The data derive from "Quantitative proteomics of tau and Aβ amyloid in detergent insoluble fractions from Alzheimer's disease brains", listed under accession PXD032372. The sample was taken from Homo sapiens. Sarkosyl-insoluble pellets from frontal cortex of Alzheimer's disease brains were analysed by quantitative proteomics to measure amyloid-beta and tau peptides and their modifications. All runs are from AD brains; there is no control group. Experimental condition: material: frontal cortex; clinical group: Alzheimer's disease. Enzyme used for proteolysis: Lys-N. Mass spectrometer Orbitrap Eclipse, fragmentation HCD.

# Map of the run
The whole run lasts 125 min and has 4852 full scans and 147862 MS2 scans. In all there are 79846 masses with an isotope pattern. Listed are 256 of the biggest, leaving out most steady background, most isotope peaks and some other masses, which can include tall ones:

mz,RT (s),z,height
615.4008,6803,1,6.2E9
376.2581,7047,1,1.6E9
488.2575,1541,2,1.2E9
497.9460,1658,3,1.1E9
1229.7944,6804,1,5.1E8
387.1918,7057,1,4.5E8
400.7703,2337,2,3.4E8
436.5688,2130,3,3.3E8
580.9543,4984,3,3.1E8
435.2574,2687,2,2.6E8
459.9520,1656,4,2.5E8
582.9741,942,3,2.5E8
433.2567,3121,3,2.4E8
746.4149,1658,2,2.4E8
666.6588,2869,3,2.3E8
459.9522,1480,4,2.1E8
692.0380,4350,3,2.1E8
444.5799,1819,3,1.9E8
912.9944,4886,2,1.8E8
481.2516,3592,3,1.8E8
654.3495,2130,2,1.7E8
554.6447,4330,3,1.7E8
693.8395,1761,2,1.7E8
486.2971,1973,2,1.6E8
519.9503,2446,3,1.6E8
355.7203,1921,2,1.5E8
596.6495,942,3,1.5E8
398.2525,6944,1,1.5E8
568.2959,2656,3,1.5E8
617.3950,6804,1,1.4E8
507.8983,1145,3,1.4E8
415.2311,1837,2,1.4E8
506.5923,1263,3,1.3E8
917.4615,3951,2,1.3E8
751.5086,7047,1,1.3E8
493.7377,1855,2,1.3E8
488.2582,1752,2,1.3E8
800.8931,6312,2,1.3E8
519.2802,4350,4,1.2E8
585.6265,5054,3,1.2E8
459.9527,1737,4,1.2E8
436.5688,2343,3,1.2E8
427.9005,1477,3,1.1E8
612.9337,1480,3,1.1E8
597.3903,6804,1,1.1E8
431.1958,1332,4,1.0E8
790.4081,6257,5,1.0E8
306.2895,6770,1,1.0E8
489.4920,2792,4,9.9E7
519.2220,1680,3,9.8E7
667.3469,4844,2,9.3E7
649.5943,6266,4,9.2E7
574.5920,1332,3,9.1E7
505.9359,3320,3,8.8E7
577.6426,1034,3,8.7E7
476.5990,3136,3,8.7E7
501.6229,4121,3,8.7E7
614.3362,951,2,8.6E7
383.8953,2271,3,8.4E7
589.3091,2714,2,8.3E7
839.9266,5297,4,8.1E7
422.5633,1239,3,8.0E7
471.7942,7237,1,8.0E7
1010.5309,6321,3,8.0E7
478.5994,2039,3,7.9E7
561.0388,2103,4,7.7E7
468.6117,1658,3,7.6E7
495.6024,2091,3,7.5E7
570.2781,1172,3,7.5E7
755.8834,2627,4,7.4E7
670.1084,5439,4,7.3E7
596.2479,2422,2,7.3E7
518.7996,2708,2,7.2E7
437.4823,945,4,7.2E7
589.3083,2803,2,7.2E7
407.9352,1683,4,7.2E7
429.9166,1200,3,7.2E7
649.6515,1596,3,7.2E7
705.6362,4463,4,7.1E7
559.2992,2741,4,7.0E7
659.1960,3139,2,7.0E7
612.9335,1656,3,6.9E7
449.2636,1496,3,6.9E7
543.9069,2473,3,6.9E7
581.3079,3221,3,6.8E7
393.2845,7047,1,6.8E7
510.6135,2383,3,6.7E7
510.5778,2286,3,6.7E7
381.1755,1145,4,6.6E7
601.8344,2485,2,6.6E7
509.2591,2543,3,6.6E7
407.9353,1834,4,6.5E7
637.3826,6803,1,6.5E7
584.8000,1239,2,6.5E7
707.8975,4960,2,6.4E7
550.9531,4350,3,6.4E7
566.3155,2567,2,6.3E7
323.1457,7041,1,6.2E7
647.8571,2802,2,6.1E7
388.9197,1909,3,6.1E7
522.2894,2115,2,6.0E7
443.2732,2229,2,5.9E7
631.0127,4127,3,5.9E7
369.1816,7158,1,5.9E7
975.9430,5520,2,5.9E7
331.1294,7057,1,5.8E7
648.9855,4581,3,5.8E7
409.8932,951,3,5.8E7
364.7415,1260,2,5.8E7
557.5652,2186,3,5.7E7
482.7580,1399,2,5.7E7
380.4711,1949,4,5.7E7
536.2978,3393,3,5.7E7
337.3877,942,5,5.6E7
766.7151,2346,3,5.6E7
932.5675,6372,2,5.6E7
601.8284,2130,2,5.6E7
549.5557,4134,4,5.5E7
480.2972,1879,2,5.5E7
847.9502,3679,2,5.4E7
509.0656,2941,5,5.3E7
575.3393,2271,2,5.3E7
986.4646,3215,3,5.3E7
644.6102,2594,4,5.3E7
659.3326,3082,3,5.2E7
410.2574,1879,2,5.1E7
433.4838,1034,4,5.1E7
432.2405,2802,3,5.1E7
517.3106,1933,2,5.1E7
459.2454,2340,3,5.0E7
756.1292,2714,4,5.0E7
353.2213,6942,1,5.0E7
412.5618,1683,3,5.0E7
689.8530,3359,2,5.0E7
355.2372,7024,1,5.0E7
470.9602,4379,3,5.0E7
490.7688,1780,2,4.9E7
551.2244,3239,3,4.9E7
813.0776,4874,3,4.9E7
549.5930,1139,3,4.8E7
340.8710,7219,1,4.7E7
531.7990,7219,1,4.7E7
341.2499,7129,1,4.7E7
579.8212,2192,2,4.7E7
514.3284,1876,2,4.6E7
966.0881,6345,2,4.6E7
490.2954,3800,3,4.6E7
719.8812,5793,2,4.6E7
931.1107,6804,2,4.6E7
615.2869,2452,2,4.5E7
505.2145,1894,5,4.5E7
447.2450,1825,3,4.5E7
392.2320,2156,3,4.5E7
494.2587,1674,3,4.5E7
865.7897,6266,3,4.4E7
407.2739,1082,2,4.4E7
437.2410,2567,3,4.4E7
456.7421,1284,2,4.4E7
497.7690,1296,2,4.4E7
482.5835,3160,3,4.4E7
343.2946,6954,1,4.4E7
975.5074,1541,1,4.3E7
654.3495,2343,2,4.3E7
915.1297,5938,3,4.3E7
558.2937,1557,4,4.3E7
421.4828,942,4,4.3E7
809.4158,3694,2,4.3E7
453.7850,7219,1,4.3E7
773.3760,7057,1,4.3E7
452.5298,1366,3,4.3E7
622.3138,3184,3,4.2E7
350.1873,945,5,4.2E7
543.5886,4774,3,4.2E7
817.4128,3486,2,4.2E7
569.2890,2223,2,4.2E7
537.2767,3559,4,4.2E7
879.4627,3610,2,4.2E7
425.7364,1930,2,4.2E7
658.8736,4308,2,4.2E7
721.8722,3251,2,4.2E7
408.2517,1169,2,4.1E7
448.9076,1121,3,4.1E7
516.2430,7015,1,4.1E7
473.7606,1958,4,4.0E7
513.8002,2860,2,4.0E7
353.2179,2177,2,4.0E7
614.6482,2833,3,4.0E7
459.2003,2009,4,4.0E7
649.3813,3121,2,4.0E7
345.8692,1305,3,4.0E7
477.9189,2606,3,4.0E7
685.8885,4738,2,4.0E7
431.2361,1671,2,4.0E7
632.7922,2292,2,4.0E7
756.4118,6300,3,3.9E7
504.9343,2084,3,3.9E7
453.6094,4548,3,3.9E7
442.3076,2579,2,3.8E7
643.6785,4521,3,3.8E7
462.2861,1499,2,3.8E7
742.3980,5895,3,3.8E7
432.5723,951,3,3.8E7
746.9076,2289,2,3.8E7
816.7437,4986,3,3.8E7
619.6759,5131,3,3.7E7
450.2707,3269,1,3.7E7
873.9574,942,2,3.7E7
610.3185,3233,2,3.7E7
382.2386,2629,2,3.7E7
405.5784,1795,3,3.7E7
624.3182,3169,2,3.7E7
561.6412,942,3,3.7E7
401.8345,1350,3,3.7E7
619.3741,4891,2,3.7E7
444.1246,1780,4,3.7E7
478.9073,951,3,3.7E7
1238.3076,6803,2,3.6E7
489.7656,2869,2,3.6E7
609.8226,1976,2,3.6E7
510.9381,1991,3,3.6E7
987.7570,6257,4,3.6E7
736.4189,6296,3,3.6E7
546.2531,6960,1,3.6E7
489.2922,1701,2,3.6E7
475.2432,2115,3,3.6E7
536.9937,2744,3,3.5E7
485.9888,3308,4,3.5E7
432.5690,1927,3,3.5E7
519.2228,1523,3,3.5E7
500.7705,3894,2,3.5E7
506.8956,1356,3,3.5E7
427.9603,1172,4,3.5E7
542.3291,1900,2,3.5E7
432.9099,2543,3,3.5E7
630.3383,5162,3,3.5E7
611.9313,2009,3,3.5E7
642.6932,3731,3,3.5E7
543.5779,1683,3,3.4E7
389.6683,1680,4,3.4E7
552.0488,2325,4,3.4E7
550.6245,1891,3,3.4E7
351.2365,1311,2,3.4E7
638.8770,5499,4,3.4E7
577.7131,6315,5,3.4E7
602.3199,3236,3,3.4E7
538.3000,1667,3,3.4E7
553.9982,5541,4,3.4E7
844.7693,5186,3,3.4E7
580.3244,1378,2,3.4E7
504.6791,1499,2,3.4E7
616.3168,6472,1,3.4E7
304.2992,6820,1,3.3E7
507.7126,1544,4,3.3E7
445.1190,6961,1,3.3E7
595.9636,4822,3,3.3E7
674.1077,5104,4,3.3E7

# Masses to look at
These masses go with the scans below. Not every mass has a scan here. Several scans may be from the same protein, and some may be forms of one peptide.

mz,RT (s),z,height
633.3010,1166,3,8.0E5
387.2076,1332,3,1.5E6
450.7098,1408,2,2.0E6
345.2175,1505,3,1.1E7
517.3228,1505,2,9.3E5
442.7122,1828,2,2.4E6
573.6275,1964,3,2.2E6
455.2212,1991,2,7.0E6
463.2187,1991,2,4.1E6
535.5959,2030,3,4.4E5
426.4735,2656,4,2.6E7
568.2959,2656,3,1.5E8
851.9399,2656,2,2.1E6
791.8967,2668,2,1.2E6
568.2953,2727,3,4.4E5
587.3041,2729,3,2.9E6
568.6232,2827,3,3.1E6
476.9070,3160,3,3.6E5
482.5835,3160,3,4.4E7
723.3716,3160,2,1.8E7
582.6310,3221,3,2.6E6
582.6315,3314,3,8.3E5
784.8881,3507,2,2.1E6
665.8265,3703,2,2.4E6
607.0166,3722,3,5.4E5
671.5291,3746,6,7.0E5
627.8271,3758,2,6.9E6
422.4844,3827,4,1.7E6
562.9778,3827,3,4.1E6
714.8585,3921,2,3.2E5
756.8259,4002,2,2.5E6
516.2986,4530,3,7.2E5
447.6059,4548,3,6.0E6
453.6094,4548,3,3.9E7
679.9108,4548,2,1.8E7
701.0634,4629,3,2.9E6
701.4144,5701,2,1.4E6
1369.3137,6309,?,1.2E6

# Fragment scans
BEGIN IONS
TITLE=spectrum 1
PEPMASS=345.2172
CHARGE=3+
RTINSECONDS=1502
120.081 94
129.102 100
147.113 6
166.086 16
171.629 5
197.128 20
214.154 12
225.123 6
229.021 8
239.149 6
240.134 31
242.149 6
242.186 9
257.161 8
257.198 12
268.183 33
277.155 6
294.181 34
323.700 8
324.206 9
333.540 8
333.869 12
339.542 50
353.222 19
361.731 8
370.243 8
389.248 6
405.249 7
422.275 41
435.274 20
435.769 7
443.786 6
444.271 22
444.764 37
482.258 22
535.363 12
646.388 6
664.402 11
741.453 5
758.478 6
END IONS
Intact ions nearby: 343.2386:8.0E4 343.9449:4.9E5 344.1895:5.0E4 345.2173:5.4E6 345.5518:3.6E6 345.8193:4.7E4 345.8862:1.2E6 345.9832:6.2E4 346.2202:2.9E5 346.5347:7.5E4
Ions assigned: b2-H2O++ 120.081, y1 166.086, internal QI-CO 214.154, b2-H2O 239.149, b2-NH3 240.134, internal QI 242.149, internal IK 242.186, b2 257.161, internal KK 257.198, y4++ 268.183, y2-NH3 277.155, y2 294.181, y5-H2O++ 323.700, p-NH3+++ 339.542, b3-NH3 353.222, b6-H2O++ 361.731, b3 370.243, y6++ 389.248, y3-NH3 405.249, y3 422.275, y7-H2O++ 444.271, y7-NH3++ 444.764, b4-NH3 482.258, y4 535.363, y5-H2O 646.388, y5 664.402
Candidate sequences: {"KQIEIKKF": "99%"}
From: Gap junction alpha-1 protein (GJA1, P17302)

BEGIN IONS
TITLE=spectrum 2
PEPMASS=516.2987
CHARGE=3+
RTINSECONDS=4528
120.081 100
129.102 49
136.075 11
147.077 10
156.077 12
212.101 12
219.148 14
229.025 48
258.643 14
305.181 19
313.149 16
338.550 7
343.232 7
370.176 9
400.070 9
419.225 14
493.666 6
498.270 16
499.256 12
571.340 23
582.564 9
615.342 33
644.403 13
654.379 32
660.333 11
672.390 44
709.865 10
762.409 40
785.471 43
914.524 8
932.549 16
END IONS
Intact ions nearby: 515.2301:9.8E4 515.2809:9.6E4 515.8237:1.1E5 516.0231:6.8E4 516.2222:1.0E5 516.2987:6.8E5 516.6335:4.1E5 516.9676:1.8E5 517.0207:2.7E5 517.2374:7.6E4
Ions assigned: imm(F) 120.081, y1-H2O 129.102, internal PN 212.101, y5++ 258.643, y3 305.181, internal PNT 313.149, b3 343.232, y4 419.225, y5-H2O 498.270, y5-NH3 499.256, b5 571.340, y6 615.342, b6-H2O 654.379, b6 672.390, y7 762.409, b7 785.471, b8-H2O 914.524, b8 932.549
Candidate sequences: {"KLTLDTIFVPNTGK": "99%"}
From: Non-selective voltage-gated ion channel VDAC3 (VDAC3, Q9Y277)

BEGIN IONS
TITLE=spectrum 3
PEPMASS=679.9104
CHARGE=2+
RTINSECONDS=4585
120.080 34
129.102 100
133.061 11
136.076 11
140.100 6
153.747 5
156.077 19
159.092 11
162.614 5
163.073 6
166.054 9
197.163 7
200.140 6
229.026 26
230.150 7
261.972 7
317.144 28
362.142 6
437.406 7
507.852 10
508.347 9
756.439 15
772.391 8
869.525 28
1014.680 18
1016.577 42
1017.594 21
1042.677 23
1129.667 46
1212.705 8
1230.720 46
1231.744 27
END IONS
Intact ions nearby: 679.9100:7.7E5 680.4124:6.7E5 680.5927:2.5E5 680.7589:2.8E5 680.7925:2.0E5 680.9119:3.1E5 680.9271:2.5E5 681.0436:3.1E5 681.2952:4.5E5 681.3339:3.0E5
Ions assigned: imm(F) 120.080, y2 163.073, b2 230.150, y4 317.144, y8 756.439, y9 869.525, a9 1014.680, y10 1016.577, b9 1042.677, y11 1129.667, y12-H2O 1212.705, y12 1230.720
Candidate sequences: {"KTLFILRGLPGSG": "99%"}
From: 2',3'-cyclic-nucleotide 3'-phosphodiesterase (CNP, P09543)

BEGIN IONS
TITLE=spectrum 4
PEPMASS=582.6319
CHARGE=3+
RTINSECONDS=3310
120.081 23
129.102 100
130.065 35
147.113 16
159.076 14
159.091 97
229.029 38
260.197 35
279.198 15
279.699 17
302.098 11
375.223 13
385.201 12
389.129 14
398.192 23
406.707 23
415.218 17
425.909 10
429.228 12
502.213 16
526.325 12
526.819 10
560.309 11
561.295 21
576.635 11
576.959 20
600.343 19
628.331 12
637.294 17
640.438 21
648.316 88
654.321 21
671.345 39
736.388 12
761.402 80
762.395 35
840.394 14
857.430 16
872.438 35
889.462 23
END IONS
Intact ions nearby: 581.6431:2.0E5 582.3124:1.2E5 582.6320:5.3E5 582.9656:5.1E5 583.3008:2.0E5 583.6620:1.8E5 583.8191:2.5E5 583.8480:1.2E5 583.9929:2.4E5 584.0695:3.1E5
Ions assigned: y1-H2O 129.102, y1 147.113, internal SA 159.076, imm(W) 159.091, y2 260.197, internal ADD 302.098, y3 375.223, internal SADD 389.129, p-NH3+++ 576.959, y6 648.316, b5-NH3 654.321, b5 671.345, y7 761.402, b6-NH3 840.394, b6 857.430, y8-NH3 872.438, y8 889.462
Candidate sequences: {"KEK(+43.01)NQWQLSADDLK": "40%", "K(+43.01)EKNQWQLSADDLK": "25%", "(+43.01)-KEKNQWQLSADDLK": "25%"}
The doubt is over which residue is modified.
From: 2',3'-cyclic-nucleotide 3'-phosphodiesterase (CNP, P09543)

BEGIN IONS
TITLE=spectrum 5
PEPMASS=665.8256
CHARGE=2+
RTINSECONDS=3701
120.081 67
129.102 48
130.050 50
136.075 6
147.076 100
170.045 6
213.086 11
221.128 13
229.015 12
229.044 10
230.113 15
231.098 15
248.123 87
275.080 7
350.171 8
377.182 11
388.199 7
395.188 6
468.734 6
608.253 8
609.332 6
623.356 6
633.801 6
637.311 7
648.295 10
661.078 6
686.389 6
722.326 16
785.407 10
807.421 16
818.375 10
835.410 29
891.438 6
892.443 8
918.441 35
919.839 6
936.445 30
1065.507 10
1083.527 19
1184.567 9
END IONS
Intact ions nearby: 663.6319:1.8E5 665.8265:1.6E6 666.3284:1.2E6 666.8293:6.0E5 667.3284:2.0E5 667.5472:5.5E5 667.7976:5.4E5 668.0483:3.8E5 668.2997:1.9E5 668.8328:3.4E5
Ions assigned: imm(F) 120.081, y1-NH3 130.050, imm(Y) 136.075, y1 147.076, y2-H2O 230.113, y2-NH3 231.098, y2 248.123, internal C(+57.02)N 275.080, internal TFT 350.171, y3-H2O 377.182, b3 388.199, y3 395.188, b8++ 468.734, b6 722.326, a7 807.421, b7-NH3 818.375, b7 835.410, b8-H2O 918.441, b8 936.445, b9-H2O 1065.507, b9 1083.527, b10 1184.567
Candidate sequences: {"KVC(+57.02)NYGLTFTQ": "99%"}
From: Non-selective voltage-gated ion channel VDAC3 (VDAC3, Q9Y277)

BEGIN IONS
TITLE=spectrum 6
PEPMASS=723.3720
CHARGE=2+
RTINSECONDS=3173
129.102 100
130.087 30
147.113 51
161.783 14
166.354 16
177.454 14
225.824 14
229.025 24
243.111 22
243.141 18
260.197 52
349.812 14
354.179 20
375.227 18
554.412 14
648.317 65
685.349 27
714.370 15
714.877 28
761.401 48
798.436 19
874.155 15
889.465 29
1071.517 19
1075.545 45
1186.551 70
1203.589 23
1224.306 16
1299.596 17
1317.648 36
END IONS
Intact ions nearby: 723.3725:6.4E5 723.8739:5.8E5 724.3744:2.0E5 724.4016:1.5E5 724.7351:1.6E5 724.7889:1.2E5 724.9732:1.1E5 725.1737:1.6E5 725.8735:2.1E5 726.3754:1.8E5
Ions assigned: y1-H2O 129.102, y1-NH3 130.087, y1 147.113, internal NQ 243.111, b2 243.141, y2 260.197, b3-NH3 354.179, y3 375.227, y6 648.317, b5 685.349, p-H2O++ 714.370, y7 761.401, b6 798.436, y8 889.465, b9 1071.517, y9 1075.545, b10 1186.551, y10 1203.589, y11 1317.648
Candidate sequences: {"KNQWQLSADDLK": "99%"}
From: 2',3'-cyclic-nucleotide 3'-phosphodiesterase (CNP, P09543)

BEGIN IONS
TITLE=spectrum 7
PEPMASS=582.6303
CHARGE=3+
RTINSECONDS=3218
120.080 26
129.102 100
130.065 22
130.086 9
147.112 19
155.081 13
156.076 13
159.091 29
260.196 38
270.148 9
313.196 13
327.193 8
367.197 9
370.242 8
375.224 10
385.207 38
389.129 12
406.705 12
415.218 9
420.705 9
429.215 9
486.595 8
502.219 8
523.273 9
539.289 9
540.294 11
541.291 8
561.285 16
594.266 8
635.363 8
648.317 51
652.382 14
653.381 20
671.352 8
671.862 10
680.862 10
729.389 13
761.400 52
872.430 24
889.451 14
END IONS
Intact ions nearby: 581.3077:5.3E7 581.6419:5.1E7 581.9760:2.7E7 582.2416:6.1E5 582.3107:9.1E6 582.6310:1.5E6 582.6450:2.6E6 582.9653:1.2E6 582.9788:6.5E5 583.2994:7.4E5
Relative to scan 6, this peptide measures about 300.14 Da heavier. The peaks in common include that scan's y1, y2, y3, y6, y7 and y8.
Ions assigned: y1-H2O 129.102, y1-NH3 130.086, y1 147.112, imm(W) 159.091, y2 260.196, y3 375.224, internal SADD 389.129, b6-NH3++ 420.705, b6++ 429.215, y5 561.285, y6 648.317, y7 761.400, y8-NH3 872.430, y8 889.451
Candidate sequences: {"(+43.01)-KEKNQWQLSADDLK": "70%", "K(+43.01)EKNQWQLSADDLK": "15%", "KEK(+43.01)NQWQLSADDLK": "5%"}
The doubt is over which residue is modified.
From: 2',3'-cyclic-nucleotide 3'-phosphodiesterase (CNP, P09543)

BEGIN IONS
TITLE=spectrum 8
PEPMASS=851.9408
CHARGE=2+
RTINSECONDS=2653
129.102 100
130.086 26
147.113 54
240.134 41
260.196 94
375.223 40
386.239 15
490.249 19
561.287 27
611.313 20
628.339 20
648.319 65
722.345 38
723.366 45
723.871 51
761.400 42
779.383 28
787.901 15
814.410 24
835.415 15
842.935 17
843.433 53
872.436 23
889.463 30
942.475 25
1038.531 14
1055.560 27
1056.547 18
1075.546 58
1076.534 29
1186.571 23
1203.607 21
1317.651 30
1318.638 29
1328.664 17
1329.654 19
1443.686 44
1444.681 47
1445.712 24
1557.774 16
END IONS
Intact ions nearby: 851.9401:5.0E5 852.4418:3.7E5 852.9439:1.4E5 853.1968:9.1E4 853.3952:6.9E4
Relative to scan 6, this peptide measures about 257.14 Da heavier. The peaks in common include scan 6's y2, y3, y6, y7, y8, y9, y10 and y11. Shifted by that mass: scan 6's b5 to 942.475 (b7 here), b6 to 1055.560 (b8 here), b9 to 1328.664 (b11 here), b10 to 1443.686 (b12 here).
Ions assigned: y1-H2O 129.102, y1-NH3 130.086, y1 147.113, b2-H2O 240.134, y2 260.196, y3 375.223, b3 386.239, y4 490.249, y5 561.287, b5-NH3 611.313, b5 628.339, y6 648.319, b12++ 722.345, y12++ 723.366, y12++ M+1 723.871, y7 761.400, y13-NH3++ 779.383, y13++ 787.901, b6 814.410, p-H2O++ 842.935, p-NH3++ 843.433, y8-NH3 872.436, y8 889.463, b7 942.475, b8-NH3 1038.531, b8 1055.560, y9 1075.546, y10-NH3 1186.571, y10 1203.607, y11 1317.651, b11 1328.664, b12 1443.686, b12 M+1 1444.681, y13-NH3 1557.774
Candidate sequences: {"KEKNQWQLSADDLK": "99%"}
From: 2',3'-cyclic-nucleotide 3'-phosphodiesterase (CNP, P09543)

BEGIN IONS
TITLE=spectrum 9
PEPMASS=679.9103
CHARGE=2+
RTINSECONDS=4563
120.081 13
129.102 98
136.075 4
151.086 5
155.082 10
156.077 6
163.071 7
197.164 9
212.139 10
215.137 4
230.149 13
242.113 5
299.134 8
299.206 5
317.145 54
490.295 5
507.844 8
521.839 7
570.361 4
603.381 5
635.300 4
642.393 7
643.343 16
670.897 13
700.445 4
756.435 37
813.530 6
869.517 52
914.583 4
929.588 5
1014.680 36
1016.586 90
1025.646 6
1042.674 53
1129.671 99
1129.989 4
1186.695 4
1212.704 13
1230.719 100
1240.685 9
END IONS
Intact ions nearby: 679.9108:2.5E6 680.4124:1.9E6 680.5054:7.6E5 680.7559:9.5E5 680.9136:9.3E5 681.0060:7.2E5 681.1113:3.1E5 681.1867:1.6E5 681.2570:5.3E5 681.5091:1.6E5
The same precursor as scan 3 and at about the same time. Shared peaks include that scan's b9, y2, y4, y8, y9, y10, y11 and y12.
Ions assigned: imm(F) 120.081, internal PG 155.082, y2 163.071, b2-H2O 212.139, internal TL 215.137, b2 230.149, internal PGS 242.113, y4-H2O 299.134, y4 317.145, b9++ 521.839, b10++ 570.361, b5 603.381, b12++ 642.393, y8 756.435, y9 869.517, b8 929.588, a9 1014.680, y10 1016.586, b9-NH3 1025.646, b9 1042.674, y11 1129.671, y12-H2O 1212.704, y12 1230.719
Candidate sequences: {"KTLFILRGLPGSG": "99%"}
From: 2',3'-cyclic-nucleotide 3'-phosphodiesterase (CNP, P09543)

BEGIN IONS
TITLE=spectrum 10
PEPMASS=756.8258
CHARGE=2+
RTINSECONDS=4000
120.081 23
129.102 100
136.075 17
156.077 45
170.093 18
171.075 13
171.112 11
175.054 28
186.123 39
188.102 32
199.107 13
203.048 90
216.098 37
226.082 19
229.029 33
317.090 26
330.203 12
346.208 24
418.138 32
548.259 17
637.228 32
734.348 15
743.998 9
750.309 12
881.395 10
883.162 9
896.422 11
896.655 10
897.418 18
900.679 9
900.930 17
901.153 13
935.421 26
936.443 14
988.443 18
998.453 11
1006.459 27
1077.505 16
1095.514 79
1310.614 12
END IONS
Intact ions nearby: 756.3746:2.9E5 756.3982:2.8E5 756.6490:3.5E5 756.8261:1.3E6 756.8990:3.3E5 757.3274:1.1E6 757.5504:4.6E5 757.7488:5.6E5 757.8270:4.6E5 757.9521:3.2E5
Ions assigned: imm(Y) 136.075, a1 175.054, b1 203.048, b2 317.090, y4 346.208, b3 418.138, y10++ 548.259, internal PTYC(+57.02)D 637.228, y7 734.348, internal PTYC(+57.02)DL 750.309, y8 897.418, y9 998.453, y10-H2O 1077.505, y10 1095.514
Candidate sequences: {"(+42.01)-C(+57.02)NTPTYC(+57.02)DLGKAA": "99%"}
From: Non-selective voltage-gated ion channel VDAC3 (VDAC3, Q9Y277)

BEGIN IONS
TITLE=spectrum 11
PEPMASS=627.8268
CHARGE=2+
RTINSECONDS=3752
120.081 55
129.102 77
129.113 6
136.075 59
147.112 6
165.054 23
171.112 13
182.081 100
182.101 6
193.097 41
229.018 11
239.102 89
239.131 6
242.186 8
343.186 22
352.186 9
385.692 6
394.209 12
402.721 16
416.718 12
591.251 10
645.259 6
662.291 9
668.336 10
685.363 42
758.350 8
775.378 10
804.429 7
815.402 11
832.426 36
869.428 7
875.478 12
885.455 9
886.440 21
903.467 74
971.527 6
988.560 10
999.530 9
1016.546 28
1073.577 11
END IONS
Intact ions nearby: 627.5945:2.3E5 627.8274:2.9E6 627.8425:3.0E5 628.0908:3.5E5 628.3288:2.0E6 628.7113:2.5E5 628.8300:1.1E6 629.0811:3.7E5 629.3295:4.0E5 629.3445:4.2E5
Ions assigned: imm(F) 120.081, imm(Y) 136.075, internal LG 171.112, y1 182.081, y2 239.102, b2 242.186, b6++ 343.186, y3 352.186, b7++ 416.718, b6-NH3 668.336, b6 685.363, a7 804.429, b7-NH3 815.402, b7 832.426, b8-H2O 885.455, b8-NH3 886.440, b8 903.467, a9 988.560, b9-NH3 999.530, b9 1016.546, b10 1073.577
Candidate sequences: {"KLSQNNFALGY": "99%"}
From: Non-selective voltage-gated ion channel VDAC3 (VDAC3, Q9Y277)

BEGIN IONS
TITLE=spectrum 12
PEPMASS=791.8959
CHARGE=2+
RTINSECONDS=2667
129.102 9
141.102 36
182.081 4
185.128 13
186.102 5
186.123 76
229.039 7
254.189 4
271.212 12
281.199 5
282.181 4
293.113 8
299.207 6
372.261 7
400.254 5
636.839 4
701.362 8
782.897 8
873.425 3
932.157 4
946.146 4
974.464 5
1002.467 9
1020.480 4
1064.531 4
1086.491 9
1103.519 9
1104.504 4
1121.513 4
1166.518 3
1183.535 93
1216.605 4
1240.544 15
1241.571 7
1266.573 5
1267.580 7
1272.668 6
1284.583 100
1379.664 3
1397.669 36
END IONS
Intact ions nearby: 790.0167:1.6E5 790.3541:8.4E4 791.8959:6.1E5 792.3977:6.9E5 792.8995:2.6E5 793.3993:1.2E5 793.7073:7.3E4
Ions assigned: y1 182.081, b1 186.123, a2 271.212, b2-H2O 281.199, b2-NH3 282.181, y2-H2O 293.113, b2 299.207, a3 372.261, b3 400.254, b12++ 636.839, b13++ 701.362, p-H2O++ 782.897, y10 1086.491, y11-NH3 1166.518, y11 1183.535, y12-H2O 1266.573, b12 1272.668, y12 1284.583, y13-H2O 1379.664, y13 1397.669
Candidate sequences: {"(+57.02)-KITPGARGAFSEEY": "30%", "K(+57.02)ITPGARGAFSEEY": "10%"}
The doubt is over which residue is modified.
From: 2',3'-cyclic-nucleotide 3'-phosphodiesterase (CNP, P09543), if the peptide is right

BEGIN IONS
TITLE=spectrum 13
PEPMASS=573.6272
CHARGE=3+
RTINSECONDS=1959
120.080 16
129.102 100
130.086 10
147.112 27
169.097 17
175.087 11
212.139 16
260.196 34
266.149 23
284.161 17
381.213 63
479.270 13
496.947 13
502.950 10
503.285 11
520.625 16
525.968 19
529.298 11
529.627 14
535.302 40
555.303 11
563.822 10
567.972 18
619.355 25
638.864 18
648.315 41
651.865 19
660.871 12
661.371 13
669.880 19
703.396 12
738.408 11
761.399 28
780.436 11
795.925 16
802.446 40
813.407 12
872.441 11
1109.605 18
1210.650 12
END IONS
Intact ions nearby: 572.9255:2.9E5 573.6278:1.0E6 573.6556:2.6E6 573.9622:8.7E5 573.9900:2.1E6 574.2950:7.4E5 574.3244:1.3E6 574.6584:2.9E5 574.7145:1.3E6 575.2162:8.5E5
Ions assigned: y1-H2O 129.102, y1-NH3 130.086, y1 147.112, y2 260.196, y7++ 381.213, y6 648.315, y7 761.399, y8-NH3 872.441
Candidate sequences: {"KEKNQW(+15.99)QLSADDLK": "35%"}
From: 2',3'-cyclic-nucleotide 3'-phosphodiesterase (CNP, P09543), if the peptide is right

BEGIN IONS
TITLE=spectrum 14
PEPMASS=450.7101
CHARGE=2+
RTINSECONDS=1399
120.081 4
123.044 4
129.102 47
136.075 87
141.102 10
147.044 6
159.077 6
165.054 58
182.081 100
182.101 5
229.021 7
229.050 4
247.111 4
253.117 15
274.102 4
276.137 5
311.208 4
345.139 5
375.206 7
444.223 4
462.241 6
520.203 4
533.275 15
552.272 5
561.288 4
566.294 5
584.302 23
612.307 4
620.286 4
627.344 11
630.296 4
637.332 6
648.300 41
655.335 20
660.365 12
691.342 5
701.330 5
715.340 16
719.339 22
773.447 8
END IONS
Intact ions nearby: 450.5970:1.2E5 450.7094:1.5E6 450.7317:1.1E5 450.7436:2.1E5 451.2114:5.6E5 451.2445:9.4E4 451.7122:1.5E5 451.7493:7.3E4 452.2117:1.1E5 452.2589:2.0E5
Ions assigned: imm(Y) 136.075, internal SA 159.077, y1 182.081, internal M(+15.99)V 247.111, y2 253.117, internal SAD 274.102, b2 276.137, b3-CH4SO 311.208, internal SADA 345.139, b3 375.206, b4-H2O 444.223, b4 462.241, b5 533.275, b6-CH4SO 584.302, b6-H2O 630.296, b6 648.300, b7-CH4SO 655.335, a7 691.342, b7-H2O 701.330, b7 719.339
Candidate sequences: {"KM(+15.99)VSADAY": "99%"}
From: 2',3'-cyclic-nucleotide 3'-phosphodiesterase (CNP, P09543)

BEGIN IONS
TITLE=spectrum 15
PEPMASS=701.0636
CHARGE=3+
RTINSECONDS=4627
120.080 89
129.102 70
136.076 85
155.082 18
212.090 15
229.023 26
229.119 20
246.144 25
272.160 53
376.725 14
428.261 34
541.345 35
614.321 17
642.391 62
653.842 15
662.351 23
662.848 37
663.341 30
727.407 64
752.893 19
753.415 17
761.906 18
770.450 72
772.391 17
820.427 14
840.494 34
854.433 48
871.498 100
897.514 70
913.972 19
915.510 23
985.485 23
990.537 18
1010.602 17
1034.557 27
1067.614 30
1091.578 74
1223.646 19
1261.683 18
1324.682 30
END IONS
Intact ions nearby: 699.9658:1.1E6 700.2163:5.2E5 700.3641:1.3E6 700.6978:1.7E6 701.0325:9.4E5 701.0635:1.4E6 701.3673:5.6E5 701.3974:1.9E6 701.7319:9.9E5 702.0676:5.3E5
Ions assigned: imm(Y) 136.076, internal PG 155.082, y3 272.160, y7-H2O++ 376.725, y4 428.261, y5 541.345, b6 614.321, y6 642.391, b7 727.407, y7-NH3 753.415, y7 770.450, b8 840.494, y8 871.498, b9 897.514, b17++ 915.510, b10 1010.602, y9 1034.557, b11 1067.614, y10 1091.578, y12 1261.683
Candidate sequences: {"KVNNASLIGLGYTQTLRPGV": "99%"}
From: Non-selective voltage-gated ion channel VDAC3 (VDAC3, Q9Y277)

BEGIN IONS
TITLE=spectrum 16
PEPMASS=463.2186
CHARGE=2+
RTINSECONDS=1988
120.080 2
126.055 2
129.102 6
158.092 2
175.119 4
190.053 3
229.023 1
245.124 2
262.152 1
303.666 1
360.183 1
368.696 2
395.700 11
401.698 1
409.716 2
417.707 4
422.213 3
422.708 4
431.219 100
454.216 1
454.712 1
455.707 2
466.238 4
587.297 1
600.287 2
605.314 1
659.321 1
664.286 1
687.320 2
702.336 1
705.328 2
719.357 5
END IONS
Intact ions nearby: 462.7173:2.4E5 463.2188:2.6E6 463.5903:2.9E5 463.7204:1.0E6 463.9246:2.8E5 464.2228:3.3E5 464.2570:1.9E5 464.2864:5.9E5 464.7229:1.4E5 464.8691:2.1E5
Ions assigned: imm(F) 120.080, y1-NH3 158.092, y1 175.119, b1 190.053, y2-NH3 245.124, y2 262.152, y6-NH3++ 360.183, y6++ 368.696, p-CH4SO++ 431.219, p-H2O++ 454.216, y4 466.238, b5-CH4SO 600.287, y5-NH3 605.314, b5 664.286, b6-CH4SO 687.320, y6-NH3 719.357
Candidate sequences: {"(+42.01)-M(+15.99)NRGFSR": "99%"}
From: 2',3'-cyclic-nucleotide 3'-phosphodiesterase (CNP, P09543)

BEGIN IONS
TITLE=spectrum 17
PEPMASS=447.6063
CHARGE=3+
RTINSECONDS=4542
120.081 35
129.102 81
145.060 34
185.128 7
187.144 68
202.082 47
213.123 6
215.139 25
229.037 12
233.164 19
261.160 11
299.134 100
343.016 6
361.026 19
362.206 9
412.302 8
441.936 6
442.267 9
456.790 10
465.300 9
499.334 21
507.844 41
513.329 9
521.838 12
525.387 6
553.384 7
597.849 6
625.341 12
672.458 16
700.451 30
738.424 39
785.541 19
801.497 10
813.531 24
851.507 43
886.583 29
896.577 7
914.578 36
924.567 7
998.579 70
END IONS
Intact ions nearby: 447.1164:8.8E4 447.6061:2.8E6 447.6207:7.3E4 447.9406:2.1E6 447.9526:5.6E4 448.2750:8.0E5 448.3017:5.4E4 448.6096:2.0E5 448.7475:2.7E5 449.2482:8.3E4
Relative to scan 9, the neutral mass is about 18.01 Da lighter. Recurring here: that scan's b9++. Moved by the same mass: scan 9's y2 to 145.060, y4 to 299.134, y8 to 738.424, y9 to 851.507, y10 to 998.579.
Ions assigned: imm(F) 120.081, y2 145.060, internal TL-CO 187.144, y3 202.082, b2-NH3 213.123, internal TL 215.139, internal LF-CO 233.164, internal LF 261.160, y4 299.134, internal TLF 362.206, b8-NH3++ 456.790, b8++ 465.300, b9-NH3++ 513.329, b9++ 521.838, y12-H2O++ 597.849, y7 625.341, y8 738.424, y9 851.507, y10 998.579
Candidate sequences: {"KTLFILRGLPGS(-18.01)G": "85%"}
From: 2',3'-cyclic-nucleotide 3'-phosphodiesterase (CNP, P09543)

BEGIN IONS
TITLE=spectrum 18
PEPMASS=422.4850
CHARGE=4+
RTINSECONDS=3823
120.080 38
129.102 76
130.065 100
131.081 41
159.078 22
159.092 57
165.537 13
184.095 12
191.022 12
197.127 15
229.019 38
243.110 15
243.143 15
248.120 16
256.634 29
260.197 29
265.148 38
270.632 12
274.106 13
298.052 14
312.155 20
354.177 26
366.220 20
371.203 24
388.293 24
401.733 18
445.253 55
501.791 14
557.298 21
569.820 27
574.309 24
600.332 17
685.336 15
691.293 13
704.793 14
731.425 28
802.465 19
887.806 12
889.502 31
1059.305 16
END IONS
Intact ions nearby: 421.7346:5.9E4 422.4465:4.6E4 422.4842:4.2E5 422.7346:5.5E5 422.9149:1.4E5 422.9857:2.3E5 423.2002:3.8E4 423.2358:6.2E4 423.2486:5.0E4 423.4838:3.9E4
Compared with scan 6, this peptide measures about 241.18 Da heavier. Shared peaks include that scan's b2 and b5. Shifted by that mass: that scan's y1 to 388.293 (y3 here), y6 to 889.502 (y8 here).
Ions assigned: imm(W) 159.092, b2 243.143, y2 260.197, b4-NH3++ 270.632, b3-NH3 354.177, y6++ 366.220, b3 371.203, y3 388.293, y7++ 401.733, y8++ 445.253, y9++ 501.791, b5 685.336, y6 731.425, y7 802.465, y8 889.502
Candidate sequences: {"KNQWQLSADDLKKL": "99%"}
From: 2',3'-cyclic-nucleotide 3'-phosphodiesterase (CNP, P09543)

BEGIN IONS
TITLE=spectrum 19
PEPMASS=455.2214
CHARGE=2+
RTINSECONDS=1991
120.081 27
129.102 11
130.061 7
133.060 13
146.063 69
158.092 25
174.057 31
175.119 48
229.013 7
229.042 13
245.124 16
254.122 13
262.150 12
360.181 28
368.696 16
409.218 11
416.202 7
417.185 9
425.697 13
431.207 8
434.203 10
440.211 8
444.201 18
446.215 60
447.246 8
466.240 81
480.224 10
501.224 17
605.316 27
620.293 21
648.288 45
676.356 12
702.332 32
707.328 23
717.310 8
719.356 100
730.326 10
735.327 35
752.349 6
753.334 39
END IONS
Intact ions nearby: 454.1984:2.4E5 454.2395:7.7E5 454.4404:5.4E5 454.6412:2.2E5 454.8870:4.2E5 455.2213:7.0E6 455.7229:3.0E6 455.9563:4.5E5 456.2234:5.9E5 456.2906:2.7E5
Relative to scan 16, this peptide measures about 15.99 Da lighter. The peaks in common include scan 16's y1, y2, y4 and y6++. Moved by the same mass: that scan's b1 to 174.057, b5 to 648.288.
Ions assigned: imm(F) 120.081, a1 146.063, y1-NH3 158.092, b1 174.057, y1 175.119, y2-NH3 245.124, y2 262.150, y6-NH3++ 360.181, y6++ 368.696, y3 409.218, a3 416.202, b3 444.201, p-H2O++ 446.215, y4 466.240, b4 501.224, y5-NH3 605.316, a5 620.293, b5 648.288, a6 707.328, b6-H2O 717.310, y6-NH3 719.356, b6 735.327
Candidate sequences: {"(+42.01)-MNRGFSR": "99%"}
From: 2',3'-cyclic-nucleotide 3'-phosphodiesterase (CNP, P09543)

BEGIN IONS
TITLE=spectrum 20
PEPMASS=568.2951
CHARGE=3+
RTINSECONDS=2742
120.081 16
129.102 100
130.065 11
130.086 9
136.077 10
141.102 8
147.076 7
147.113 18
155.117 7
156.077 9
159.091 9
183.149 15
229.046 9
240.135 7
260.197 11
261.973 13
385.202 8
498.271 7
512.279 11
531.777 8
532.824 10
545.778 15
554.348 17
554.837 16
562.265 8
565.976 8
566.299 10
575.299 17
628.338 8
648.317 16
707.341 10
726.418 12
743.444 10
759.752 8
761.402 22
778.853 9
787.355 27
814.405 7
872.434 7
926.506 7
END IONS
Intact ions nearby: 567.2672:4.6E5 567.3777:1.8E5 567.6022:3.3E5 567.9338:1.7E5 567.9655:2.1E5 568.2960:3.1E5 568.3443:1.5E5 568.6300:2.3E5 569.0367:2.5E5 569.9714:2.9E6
The same neutral mass as scan 8, in a different charge state. Shared peaks include that scan's b5, b6, y1, y2, y6 and y7.
Ions assigned: y1-H2O 129.102, y1-NH3 130.086, y1 147.113, imm(W) 159.091, b2-H2O 240.135, y2 260.197, b5 628.338, y6 648.317, y7 761.402, b6 814.405, y8-NH3 872.434
Candidate sequences: {"KEKNQWQLSADDLK": "90%"}
From: 2',3'-cyclic-nucleotide 3'-phosphodiesterase (CNP, P09543)

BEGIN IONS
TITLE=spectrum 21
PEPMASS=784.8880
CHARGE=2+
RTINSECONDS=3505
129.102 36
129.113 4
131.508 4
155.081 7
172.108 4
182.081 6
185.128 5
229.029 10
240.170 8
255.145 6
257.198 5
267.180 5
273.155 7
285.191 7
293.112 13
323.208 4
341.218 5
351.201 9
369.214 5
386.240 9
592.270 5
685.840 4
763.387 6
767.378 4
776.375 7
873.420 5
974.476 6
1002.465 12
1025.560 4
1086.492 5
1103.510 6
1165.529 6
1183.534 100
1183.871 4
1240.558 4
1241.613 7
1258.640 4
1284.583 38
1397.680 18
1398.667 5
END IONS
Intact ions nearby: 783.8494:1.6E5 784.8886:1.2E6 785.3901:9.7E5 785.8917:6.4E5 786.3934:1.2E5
Ions assigned: imm(R) 129.113, internal PG 155.081, b1 172.108, y1 182.081, a2 257.198, b2-H2O 267.180, b2 285.191, y2-H2O 293.112, b3-NH3 369.214, b3 386.240, y11++ 592.270, b13-NH3++ 685.840, p-NH3++ 776.375, b10-NH3 1025.560, y10 1086.492, y11-H2O 1165.529, y11 1183.534, b12-NH3 1241.613, b12 1258.640, y12 1284.583, y13 1397.680
Candidate sequences: {"(+43.01)-KITPGARGAFSEEY": "40%"}
From: 2',3'-cyclic-nucleotide 3'-phosphodiesterase (CNP, P09543), if the peptide is right

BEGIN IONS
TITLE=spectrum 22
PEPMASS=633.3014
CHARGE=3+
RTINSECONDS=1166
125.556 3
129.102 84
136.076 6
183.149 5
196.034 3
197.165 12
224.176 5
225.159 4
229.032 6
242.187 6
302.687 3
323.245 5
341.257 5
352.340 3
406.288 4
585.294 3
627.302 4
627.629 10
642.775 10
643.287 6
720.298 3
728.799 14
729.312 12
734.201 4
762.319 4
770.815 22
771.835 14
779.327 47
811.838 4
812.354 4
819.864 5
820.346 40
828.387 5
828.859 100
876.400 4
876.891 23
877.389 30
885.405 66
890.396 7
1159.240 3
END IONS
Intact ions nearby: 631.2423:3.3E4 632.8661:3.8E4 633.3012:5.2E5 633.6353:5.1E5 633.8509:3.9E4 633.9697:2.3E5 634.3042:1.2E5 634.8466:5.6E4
Ions assigned: imm(Y) 136.076, b2-H2O 224.176, b2-NH3 225.159, b2 242.187, b3-H2O 323.245, b3 341.257, p-H2O+++ 627.302, p-NH3+++ 627.629, y10++ 642.775, y12-NH3++ 720.298, y12++ 728.799, y13-NH3++ 770.815, y13++ 779.327, y14-H2O++ 819.864, y14-NH3++ 820.346, y14++ 828.859, y15-H2O++ 876.400, y15-NH3++ 876.891, y15-NH3++ M+1 877.389, y15++ 885.405
Candidate sequences: {"KLVTGDRNNSSC(+57.02)RNYN": "90%"}
From: Gap junction alpha-1 protein (GJA1, P17302)

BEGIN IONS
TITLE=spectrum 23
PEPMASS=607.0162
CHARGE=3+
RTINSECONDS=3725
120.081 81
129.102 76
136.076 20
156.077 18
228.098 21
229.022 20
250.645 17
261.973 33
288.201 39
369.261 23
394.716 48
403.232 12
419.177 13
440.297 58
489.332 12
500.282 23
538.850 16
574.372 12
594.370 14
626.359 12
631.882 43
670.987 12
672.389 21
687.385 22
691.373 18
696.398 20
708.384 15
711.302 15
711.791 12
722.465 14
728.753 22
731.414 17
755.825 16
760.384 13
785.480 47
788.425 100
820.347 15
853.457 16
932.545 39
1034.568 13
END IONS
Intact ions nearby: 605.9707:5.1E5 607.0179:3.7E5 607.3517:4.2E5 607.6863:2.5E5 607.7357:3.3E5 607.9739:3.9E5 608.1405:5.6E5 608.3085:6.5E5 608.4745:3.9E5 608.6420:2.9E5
Compared with scan 2, the neutral mass is about 272.15 Da heavier. Shared peaks include scan 2's b6, b7 and b8. Moved by the same mass, divided by the ion's charge: scan 2's y4 to 691.373 (y7 here), y5++ to 394.716 (y8++ here), y7 to 1034.568 (y10 here).
Ions assigned: imm(F) 120.081, y8++ 394.716, internal PNTGKK 626.359, b6 672.389, y7 691.373, b7 785.480, y8 788.425, b8 932.545, y10 1034.568
Candidate sequences: {"KLTLDTIFVPNTGKKSG": "90%"}
From: Non-selective voltage-gated ion channel VDAC3 (VDAC3, Q9Y277)

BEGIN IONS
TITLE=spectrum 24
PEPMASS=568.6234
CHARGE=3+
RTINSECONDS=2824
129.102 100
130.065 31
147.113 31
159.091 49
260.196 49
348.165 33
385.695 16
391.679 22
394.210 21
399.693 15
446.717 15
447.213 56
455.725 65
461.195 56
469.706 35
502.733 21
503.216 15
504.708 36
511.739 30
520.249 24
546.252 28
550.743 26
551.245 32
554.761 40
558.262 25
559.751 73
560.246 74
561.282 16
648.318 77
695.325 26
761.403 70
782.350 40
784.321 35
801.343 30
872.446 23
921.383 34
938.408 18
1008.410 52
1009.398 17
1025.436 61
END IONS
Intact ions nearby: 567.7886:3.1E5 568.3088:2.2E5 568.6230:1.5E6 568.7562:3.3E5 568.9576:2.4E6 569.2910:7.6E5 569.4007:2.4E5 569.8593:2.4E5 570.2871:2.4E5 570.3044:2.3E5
Compared with scan 8, this peptide measures about 0.98 Da heavier. Recurring here: that scan's y1, y2, y5, y6 and y7.
Ions assigned: y1-H2O 129.102, y1 147.113, imm(W) 159.091, y2 260.196, b6-NH3++ 399.693, y5 561.282, y6 648.318, y7 761.403
Candidate sequences: {"KEKN(+0.98)QWQLSADDLK": "60%", "KEKNQ(+0.98)WQLSADDLK": "15%", "KEKNQWQ(+0.98)LSADDLK": "10%"}
The doubt is over which residue is modified.
From: 2',3'-cyclic-nucleotide 3'-phosphodiesterase (CNP, P09543)

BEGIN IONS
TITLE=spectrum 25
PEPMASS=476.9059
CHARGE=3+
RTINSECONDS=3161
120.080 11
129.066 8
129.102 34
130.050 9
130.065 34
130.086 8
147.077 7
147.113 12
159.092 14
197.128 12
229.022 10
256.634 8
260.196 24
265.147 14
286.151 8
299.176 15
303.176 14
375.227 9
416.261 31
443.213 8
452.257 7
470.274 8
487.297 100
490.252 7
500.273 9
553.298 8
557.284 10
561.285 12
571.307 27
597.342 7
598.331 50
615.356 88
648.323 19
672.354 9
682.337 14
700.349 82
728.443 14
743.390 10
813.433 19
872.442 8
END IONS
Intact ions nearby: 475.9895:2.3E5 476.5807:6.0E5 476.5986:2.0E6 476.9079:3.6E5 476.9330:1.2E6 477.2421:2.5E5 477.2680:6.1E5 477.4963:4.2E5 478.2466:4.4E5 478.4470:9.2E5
Ions assigned: y1-H2O 129.102, y1-NH3 130.086, y1 147.113, imm(W) 159.092, y2 260.196, y3 375.227, y4 490.252, b4 557.284, y5 561.285, y6 648.323, y7-H2O 743.390, y8 872.442
Candidate sequences: {"KNQWQ(-17.03)LSADDLK": "30%", "KN(-17.03)QWQLSADDLK": "5%"}
The doubt is over which residue is modified.
From: 2',3'-cyclic-nucleotide 3'-phosphodiesterase (CNP, P09543), if the peptide is right

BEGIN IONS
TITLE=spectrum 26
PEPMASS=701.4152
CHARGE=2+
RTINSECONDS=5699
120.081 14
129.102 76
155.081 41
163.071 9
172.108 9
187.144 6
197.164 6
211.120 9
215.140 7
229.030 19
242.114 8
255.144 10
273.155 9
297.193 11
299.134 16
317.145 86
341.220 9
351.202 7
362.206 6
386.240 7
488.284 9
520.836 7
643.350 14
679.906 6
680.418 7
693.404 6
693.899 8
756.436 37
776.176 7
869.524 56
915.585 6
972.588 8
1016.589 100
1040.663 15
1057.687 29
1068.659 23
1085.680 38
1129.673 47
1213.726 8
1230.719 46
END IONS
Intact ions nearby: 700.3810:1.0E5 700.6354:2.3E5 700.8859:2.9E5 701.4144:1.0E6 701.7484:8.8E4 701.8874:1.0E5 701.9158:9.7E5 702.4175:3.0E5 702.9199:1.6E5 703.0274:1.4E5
Against scan 3, the neutral mass is about 43.01 Da heavier. The peaks in common include that scan's y2, y4, y8, y9, y10, y11 and y12. Moved by the same mass: that scan's b2 to 273.155, b9 to 1085.680.
Ions assigned: imm(F) 120.081, internal PG 155.081, y2 163.071, b1 172.108, internal TL-CO 187.144, internal TL 215.140, internal PGS 242.114, b2-H2O 255.144, b2 273.155, y4-H2O 299.134, y4 317.145, internal TLF 362.206, b3 386.240, y7 643.350, y8 756.436, y9 869.524, b7 915.585, b8 972.588, y10 1016.589, a9 1057.687, b9-NH3 1068.659, b9 1085.680, y11 1129.673, y12 1230.719
Candidate sequences: {"(+43.01)-KTLFILRGLPGSG": "90%"}
From: 2',3'-cyclic-nucleotide 3'-phosphodiesterase (CNP, P09543)

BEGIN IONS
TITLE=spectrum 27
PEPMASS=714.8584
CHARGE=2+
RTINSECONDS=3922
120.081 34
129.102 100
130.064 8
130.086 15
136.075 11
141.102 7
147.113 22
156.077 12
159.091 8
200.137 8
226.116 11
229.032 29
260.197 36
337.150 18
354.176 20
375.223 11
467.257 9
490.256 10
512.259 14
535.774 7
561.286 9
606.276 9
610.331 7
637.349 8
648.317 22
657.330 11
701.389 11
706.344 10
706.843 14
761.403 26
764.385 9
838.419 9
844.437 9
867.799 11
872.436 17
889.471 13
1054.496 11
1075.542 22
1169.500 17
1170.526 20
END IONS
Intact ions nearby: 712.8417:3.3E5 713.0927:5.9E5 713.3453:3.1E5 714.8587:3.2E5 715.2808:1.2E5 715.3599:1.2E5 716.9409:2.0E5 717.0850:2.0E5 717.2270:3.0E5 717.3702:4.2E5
Compared with scan 6, the neutral mass is about 17.03 Da lighter. Recurring here: that scan's y1, y2, y3, y6, y7, y8 and y9. Moved by the same mass: that scan's b2 to 226.116, b9 to 1054.496.
Ions assigned: y1-H2O 129.102, y1-NH3 130.086, y1 147.113, imm(W) 159.091, b2 226.116, y2 260.197, b3-NH3 337.150, b3 354.176, y3 375.223, y4 490.256, y5 561.286, y6 648.317, p-NH3++ 706.344, p-NH3++ M+1 706.843, y7 761.403, y8-NH3 872.436, y8 889.471, b9 1054.496, y9 1075.542
Candidate sequences: {"KN(-17.03)QWQLSADDLK": "50%", "KNQ(-17.03)WQLSADDLK": "20%"}
The doubt is over which residue is modified.
From: 2',3'-cyclic-nucleotide 3'-phosphodiesterase (CNP, P09543), if the peptide is right

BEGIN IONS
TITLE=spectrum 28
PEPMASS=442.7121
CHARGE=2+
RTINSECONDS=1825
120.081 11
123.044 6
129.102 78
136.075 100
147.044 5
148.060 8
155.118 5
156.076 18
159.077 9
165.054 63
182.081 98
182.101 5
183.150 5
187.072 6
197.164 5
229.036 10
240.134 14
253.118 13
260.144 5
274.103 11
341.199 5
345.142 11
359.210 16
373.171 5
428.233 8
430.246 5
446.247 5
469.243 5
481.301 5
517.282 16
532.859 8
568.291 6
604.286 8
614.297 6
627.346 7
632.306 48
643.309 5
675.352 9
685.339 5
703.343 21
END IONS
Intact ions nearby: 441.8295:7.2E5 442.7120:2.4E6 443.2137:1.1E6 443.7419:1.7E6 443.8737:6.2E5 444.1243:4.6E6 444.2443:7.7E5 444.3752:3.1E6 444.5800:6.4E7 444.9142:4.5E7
Against scan 14, the neutral mass is about 16.00 Da lighter. The peaks in common include that scan's y1 and y2. Moved by the same mass: that scan's b2 to 260.144, b3 to 359.210, b4 to 446.247, b5 to 517.282, b6 to 632.306.
Ions assigned: imm(Y) 136.075, internal SA 159.077, y1 182.081, internal AD 187.072, y2 253.118, b2 260.144, internal SAD 274.103, b3-H2O 341.199, internal SADA 345.142, b3 359.210, internal VSAD 373.171, b4-H2O 428.233, b4 446.247, b5 517.282, b6-H2O 614.297, b6 632.306, a7 675.352, b7-H2O 685.339, b7 703.343
Candidate sequences: {"KMVSADAY": "99%"}
From: 2',3'-cyclic-nucleotide 3'-phosphodiesterase (CNP, P09543)

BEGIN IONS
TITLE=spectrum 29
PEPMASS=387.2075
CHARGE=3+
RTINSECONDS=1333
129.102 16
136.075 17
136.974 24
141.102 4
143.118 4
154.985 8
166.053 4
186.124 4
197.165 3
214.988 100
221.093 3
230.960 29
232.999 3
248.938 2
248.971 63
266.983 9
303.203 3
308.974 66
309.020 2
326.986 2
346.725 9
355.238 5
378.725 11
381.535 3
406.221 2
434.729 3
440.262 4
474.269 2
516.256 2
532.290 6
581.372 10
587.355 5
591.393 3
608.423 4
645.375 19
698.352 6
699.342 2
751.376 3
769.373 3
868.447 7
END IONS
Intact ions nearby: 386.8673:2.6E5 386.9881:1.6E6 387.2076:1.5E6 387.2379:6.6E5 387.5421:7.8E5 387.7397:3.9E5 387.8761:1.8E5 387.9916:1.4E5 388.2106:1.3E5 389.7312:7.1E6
Ions assigned: imm(Y) 136.075, y3 303.203, p-NH3+++ 381.535, y7++ 406.221, y8++ 434.729, y4 440.262, y9++ 516.256, y6 698.352, y8 868.447
Candidate sequences: {"KYGIEEHGKV": "90%"}
From: Gap junction alpha-1 protein (GJA1, P17302)

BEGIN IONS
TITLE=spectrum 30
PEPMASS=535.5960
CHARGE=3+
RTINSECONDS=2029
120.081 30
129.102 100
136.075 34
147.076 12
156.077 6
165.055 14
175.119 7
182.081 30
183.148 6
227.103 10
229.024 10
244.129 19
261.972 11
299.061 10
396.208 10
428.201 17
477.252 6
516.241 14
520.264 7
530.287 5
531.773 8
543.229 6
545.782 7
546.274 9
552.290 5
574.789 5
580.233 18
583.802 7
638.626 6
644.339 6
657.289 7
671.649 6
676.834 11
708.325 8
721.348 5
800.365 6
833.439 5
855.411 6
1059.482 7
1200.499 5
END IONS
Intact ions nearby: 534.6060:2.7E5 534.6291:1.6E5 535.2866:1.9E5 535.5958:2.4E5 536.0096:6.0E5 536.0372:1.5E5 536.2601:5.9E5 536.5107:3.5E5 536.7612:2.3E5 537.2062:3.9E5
Ions assigned: imm(Y) 136.075, y1 182.081, b9-NH3++ 531.773, b4-NH3 546.274, b10-H2O++ 574.789, b10++ 583.802, b12++ 676.834
Candidate sequences: {"KYRDGTKMVSADAY": "60%"}
From: 2',3'-cyclic-nucleotide 3'-phosphodiesterase (CNP, P09543), if the peptide is right

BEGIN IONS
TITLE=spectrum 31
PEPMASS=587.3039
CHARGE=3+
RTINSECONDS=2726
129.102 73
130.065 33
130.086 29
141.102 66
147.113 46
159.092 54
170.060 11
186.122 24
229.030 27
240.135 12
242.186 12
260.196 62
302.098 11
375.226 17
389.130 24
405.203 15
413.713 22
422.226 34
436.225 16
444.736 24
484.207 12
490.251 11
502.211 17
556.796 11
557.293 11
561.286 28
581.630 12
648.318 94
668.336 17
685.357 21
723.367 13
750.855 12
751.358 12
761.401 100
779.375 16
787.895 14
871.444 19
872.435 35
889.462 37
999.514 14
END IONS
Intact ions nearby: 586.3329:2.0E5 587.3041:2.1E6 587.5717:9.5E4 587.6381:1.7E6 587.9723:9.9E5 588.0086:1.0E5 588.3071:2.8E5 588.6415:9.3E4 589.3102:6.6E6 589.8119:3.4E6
Relative to scan 8, the neutral mass is about 57.02 Da heavier. Shared peaks include scan 8's y3, y4, y5, y6, y7, y8, y12++ and y13++. Moved by the same mass, divided by the ion's charge: scan 8's b5 to 685.357, b6 to 871.444, b12++ to 750.855.
Ions assigned: y1-H2O 129.102, y1-NH3 130.086, y1 147.113, imm(W) 159.092, b1 186.122, y2-H2O 242.186, y2 260.196, internal ADD 302.098, y3 375.226, internal SADD 389.130, b6++ 436.225, y4 490.251, b8++ 556.796, b8++ M+1 557.293, y5 561.286, p-NH3+++ 581.630, y6 648.318, b5-NH3 668.336, b5 685.357, y12++ 723.367, b12++ 750.855, b12++ M+1 751.358, y7 761.401, y13-NH3++ 779.375, y13++ 787.895, b6 871.444, y8-NH3 872.435, y8 889.462
Candidate sequences: {"(+57.02)-KEKNQWQLSADDLK": "75%", "K(+57.02)EKNQWQLSADDLK": "15%"}
The doubt is over which residue is modified.
From: 2',3'-cyclic-nucleotide 3'-phosphodiesterase (CNP, P09543)

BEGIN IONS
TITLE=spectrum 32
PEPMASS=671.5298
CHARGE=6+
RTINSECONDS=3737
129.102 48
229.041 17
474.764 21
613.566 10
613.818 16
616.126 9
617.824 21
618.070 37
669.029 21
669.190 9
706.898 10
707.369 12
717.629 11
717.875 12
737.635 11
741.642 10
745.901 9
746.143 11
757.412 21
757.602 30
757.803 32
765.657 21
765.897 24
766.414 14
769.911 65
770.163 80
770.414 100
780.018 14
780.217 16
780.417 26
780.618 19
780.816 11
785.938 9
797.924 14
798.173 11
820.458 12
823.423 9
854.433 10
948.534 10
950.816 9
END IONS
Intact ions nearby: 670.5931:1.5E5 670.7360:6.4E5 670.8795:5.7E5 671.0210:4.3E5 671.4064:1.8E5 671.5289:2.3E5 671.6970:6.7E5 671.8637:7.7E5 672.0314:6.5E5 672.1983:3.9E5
Ions assigned: b9++ 474.764, b7 707.369, b15-NH3++ 770.414, b22+++ 780.417, b8 820.458, y22+++ 823.423, b9 948.534
Candidate sequences: {"KLAAGHELQPLAIVDQRPSSRASSRASSRPRPDDLEI": "60%"}
From: Gap junction alpha-1 protein (GJA1, P17302), if the peptide is right

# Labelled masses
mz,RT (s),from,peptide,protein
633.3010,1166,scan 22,KLVTGDRNNSSC(+57.02)RNYN,GJA1
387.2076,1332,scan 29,KYGIEEHGKV,GJA1
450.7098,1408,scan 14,KM(+15.99)VSADAY,CNP
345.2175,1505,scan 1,KQIEIKKF,GJA1
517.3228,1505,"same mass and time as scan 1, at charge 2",KQIEIKKF,GJA1
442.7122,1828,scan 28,KMVSADAY,CNP
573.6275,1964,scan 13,KEKNQW(+15.99)QLSADDLK (only a guess),"CNP, if the peptide is right"
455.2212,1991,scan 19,(+42.01)-MNRGFSR,CNP
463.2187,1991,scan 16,(+42.01)-M(+15.99)NRGFSR,CNP
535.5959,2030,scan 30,KYRDGTKMVSADAY (uncertain),"CNP, if the peptide is right"
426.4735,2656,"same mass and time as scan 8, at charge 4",KEKNQWQLSADDLK,CNP
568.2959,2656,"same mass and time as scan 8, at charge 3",KEKNQWQLSADDLK,CNP
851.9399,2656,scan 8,KEKNQWQLSADDLK,CNP
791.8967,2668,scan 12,(+57.02)-KITPGARGAFSEEY (only a guess),"CNP, if the peptide is right"
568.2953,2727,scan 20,KEKNQWQLSADDLK,CNP
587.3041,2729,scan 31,(+57.02)-KEKNQWQLSADDLK (site uncertain),CNP
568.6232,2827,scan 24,KEKN(+0.98)QWQLSADDLK (site uncertain),CNP
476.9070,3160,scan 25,KNQWQ(-17.03)LSADDLK (only a guess),"CNP, if the peptide is right"
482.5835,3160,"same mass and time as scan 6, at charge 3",KNQWQLSADDLK,CNP
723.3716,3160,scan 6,KNQWQLSADDLK,CNP
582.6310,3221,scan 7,(+43.01)-KEKNQWQLSADDLK (site uncertain),CNP
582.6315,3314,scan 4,KEK(+43.01)NQWQLSADDLK (site uncertain),CNP
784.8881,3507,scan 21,(+43.01)-KITPGARGAFSEEY (only a guess),"CNP, if the peptide is right"
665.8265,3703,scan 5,KVC(+57.02)NYGLTFTQ,VDAC3
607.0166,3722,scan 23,KLTLDTIFVPNTGKKSG,VDAC3
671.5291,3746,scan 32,KLAAGHELQPLAIVDQRPSSRASSRASSRPRPDDLEI (uncertain),"GJA1, if the peptide is right"
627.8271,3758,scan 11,KLSQNNFALGY,VDAC3
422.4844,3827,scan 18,KNQWQLSADDLKKL,CNP
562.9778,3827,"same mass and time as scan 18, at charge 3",KNQWQLSADDLKKL,CNP
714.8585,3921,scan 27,KN(-17.03)QWQLSADDLK (uncertain),"CNP, if the peptide is right"
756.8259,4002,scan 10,(+42.01)-C(+57.02)NTPTYC(+57.02)DLGKAA,VDAC3
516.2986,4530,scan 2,KLTLDTIFVPNTGK,VDAC3
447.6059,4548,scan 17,KTLFILRGLPGS(-18.01)G,CNP
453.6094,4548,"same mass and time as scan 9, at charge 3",KTLFILRGLPGSG,CNP
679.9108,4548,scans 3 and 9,KTLFILRGLPGSG,CNP
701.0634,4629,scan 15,KVNNASLIGLGYTQTLRPGV,VDAC3
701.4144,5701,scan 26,(+43.01)-KTLFILRGLPGSG,CNP
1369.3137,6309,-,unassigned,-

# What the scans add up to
- Scans 1, 22 and 29: 3 peptides of Gap junction alpha-1 protein (GJA1, P17302). These scans cover residues 128-145 and 287-302 of its 382 residues. Scan 32 may belong here too.
- Scans 2, 5, 10, 11, 15 and 23: 6 peptides of Non-selective voltage-gated ion channel VDAC3 (VDAC3, Q9Y277). These scans cover residues 2-14, 63-73, 96-112, 163-173 and 236-255 of its 283 residues.
- Scans 3, 4, 6, 7, 8, 9, 14, 16, 17, 18, 19, 20, 24, 26, 28 and 31: 6 peptides of 2',3'-cyclic-nucleotide 3'-phosphodiesterase (CNP, P09543). These scans cover residues 1-7, 50-62, 79-86 and 162-177 of its 421 residues. Scans 12, 13, 21, 25, 27 and 30 may belong here too.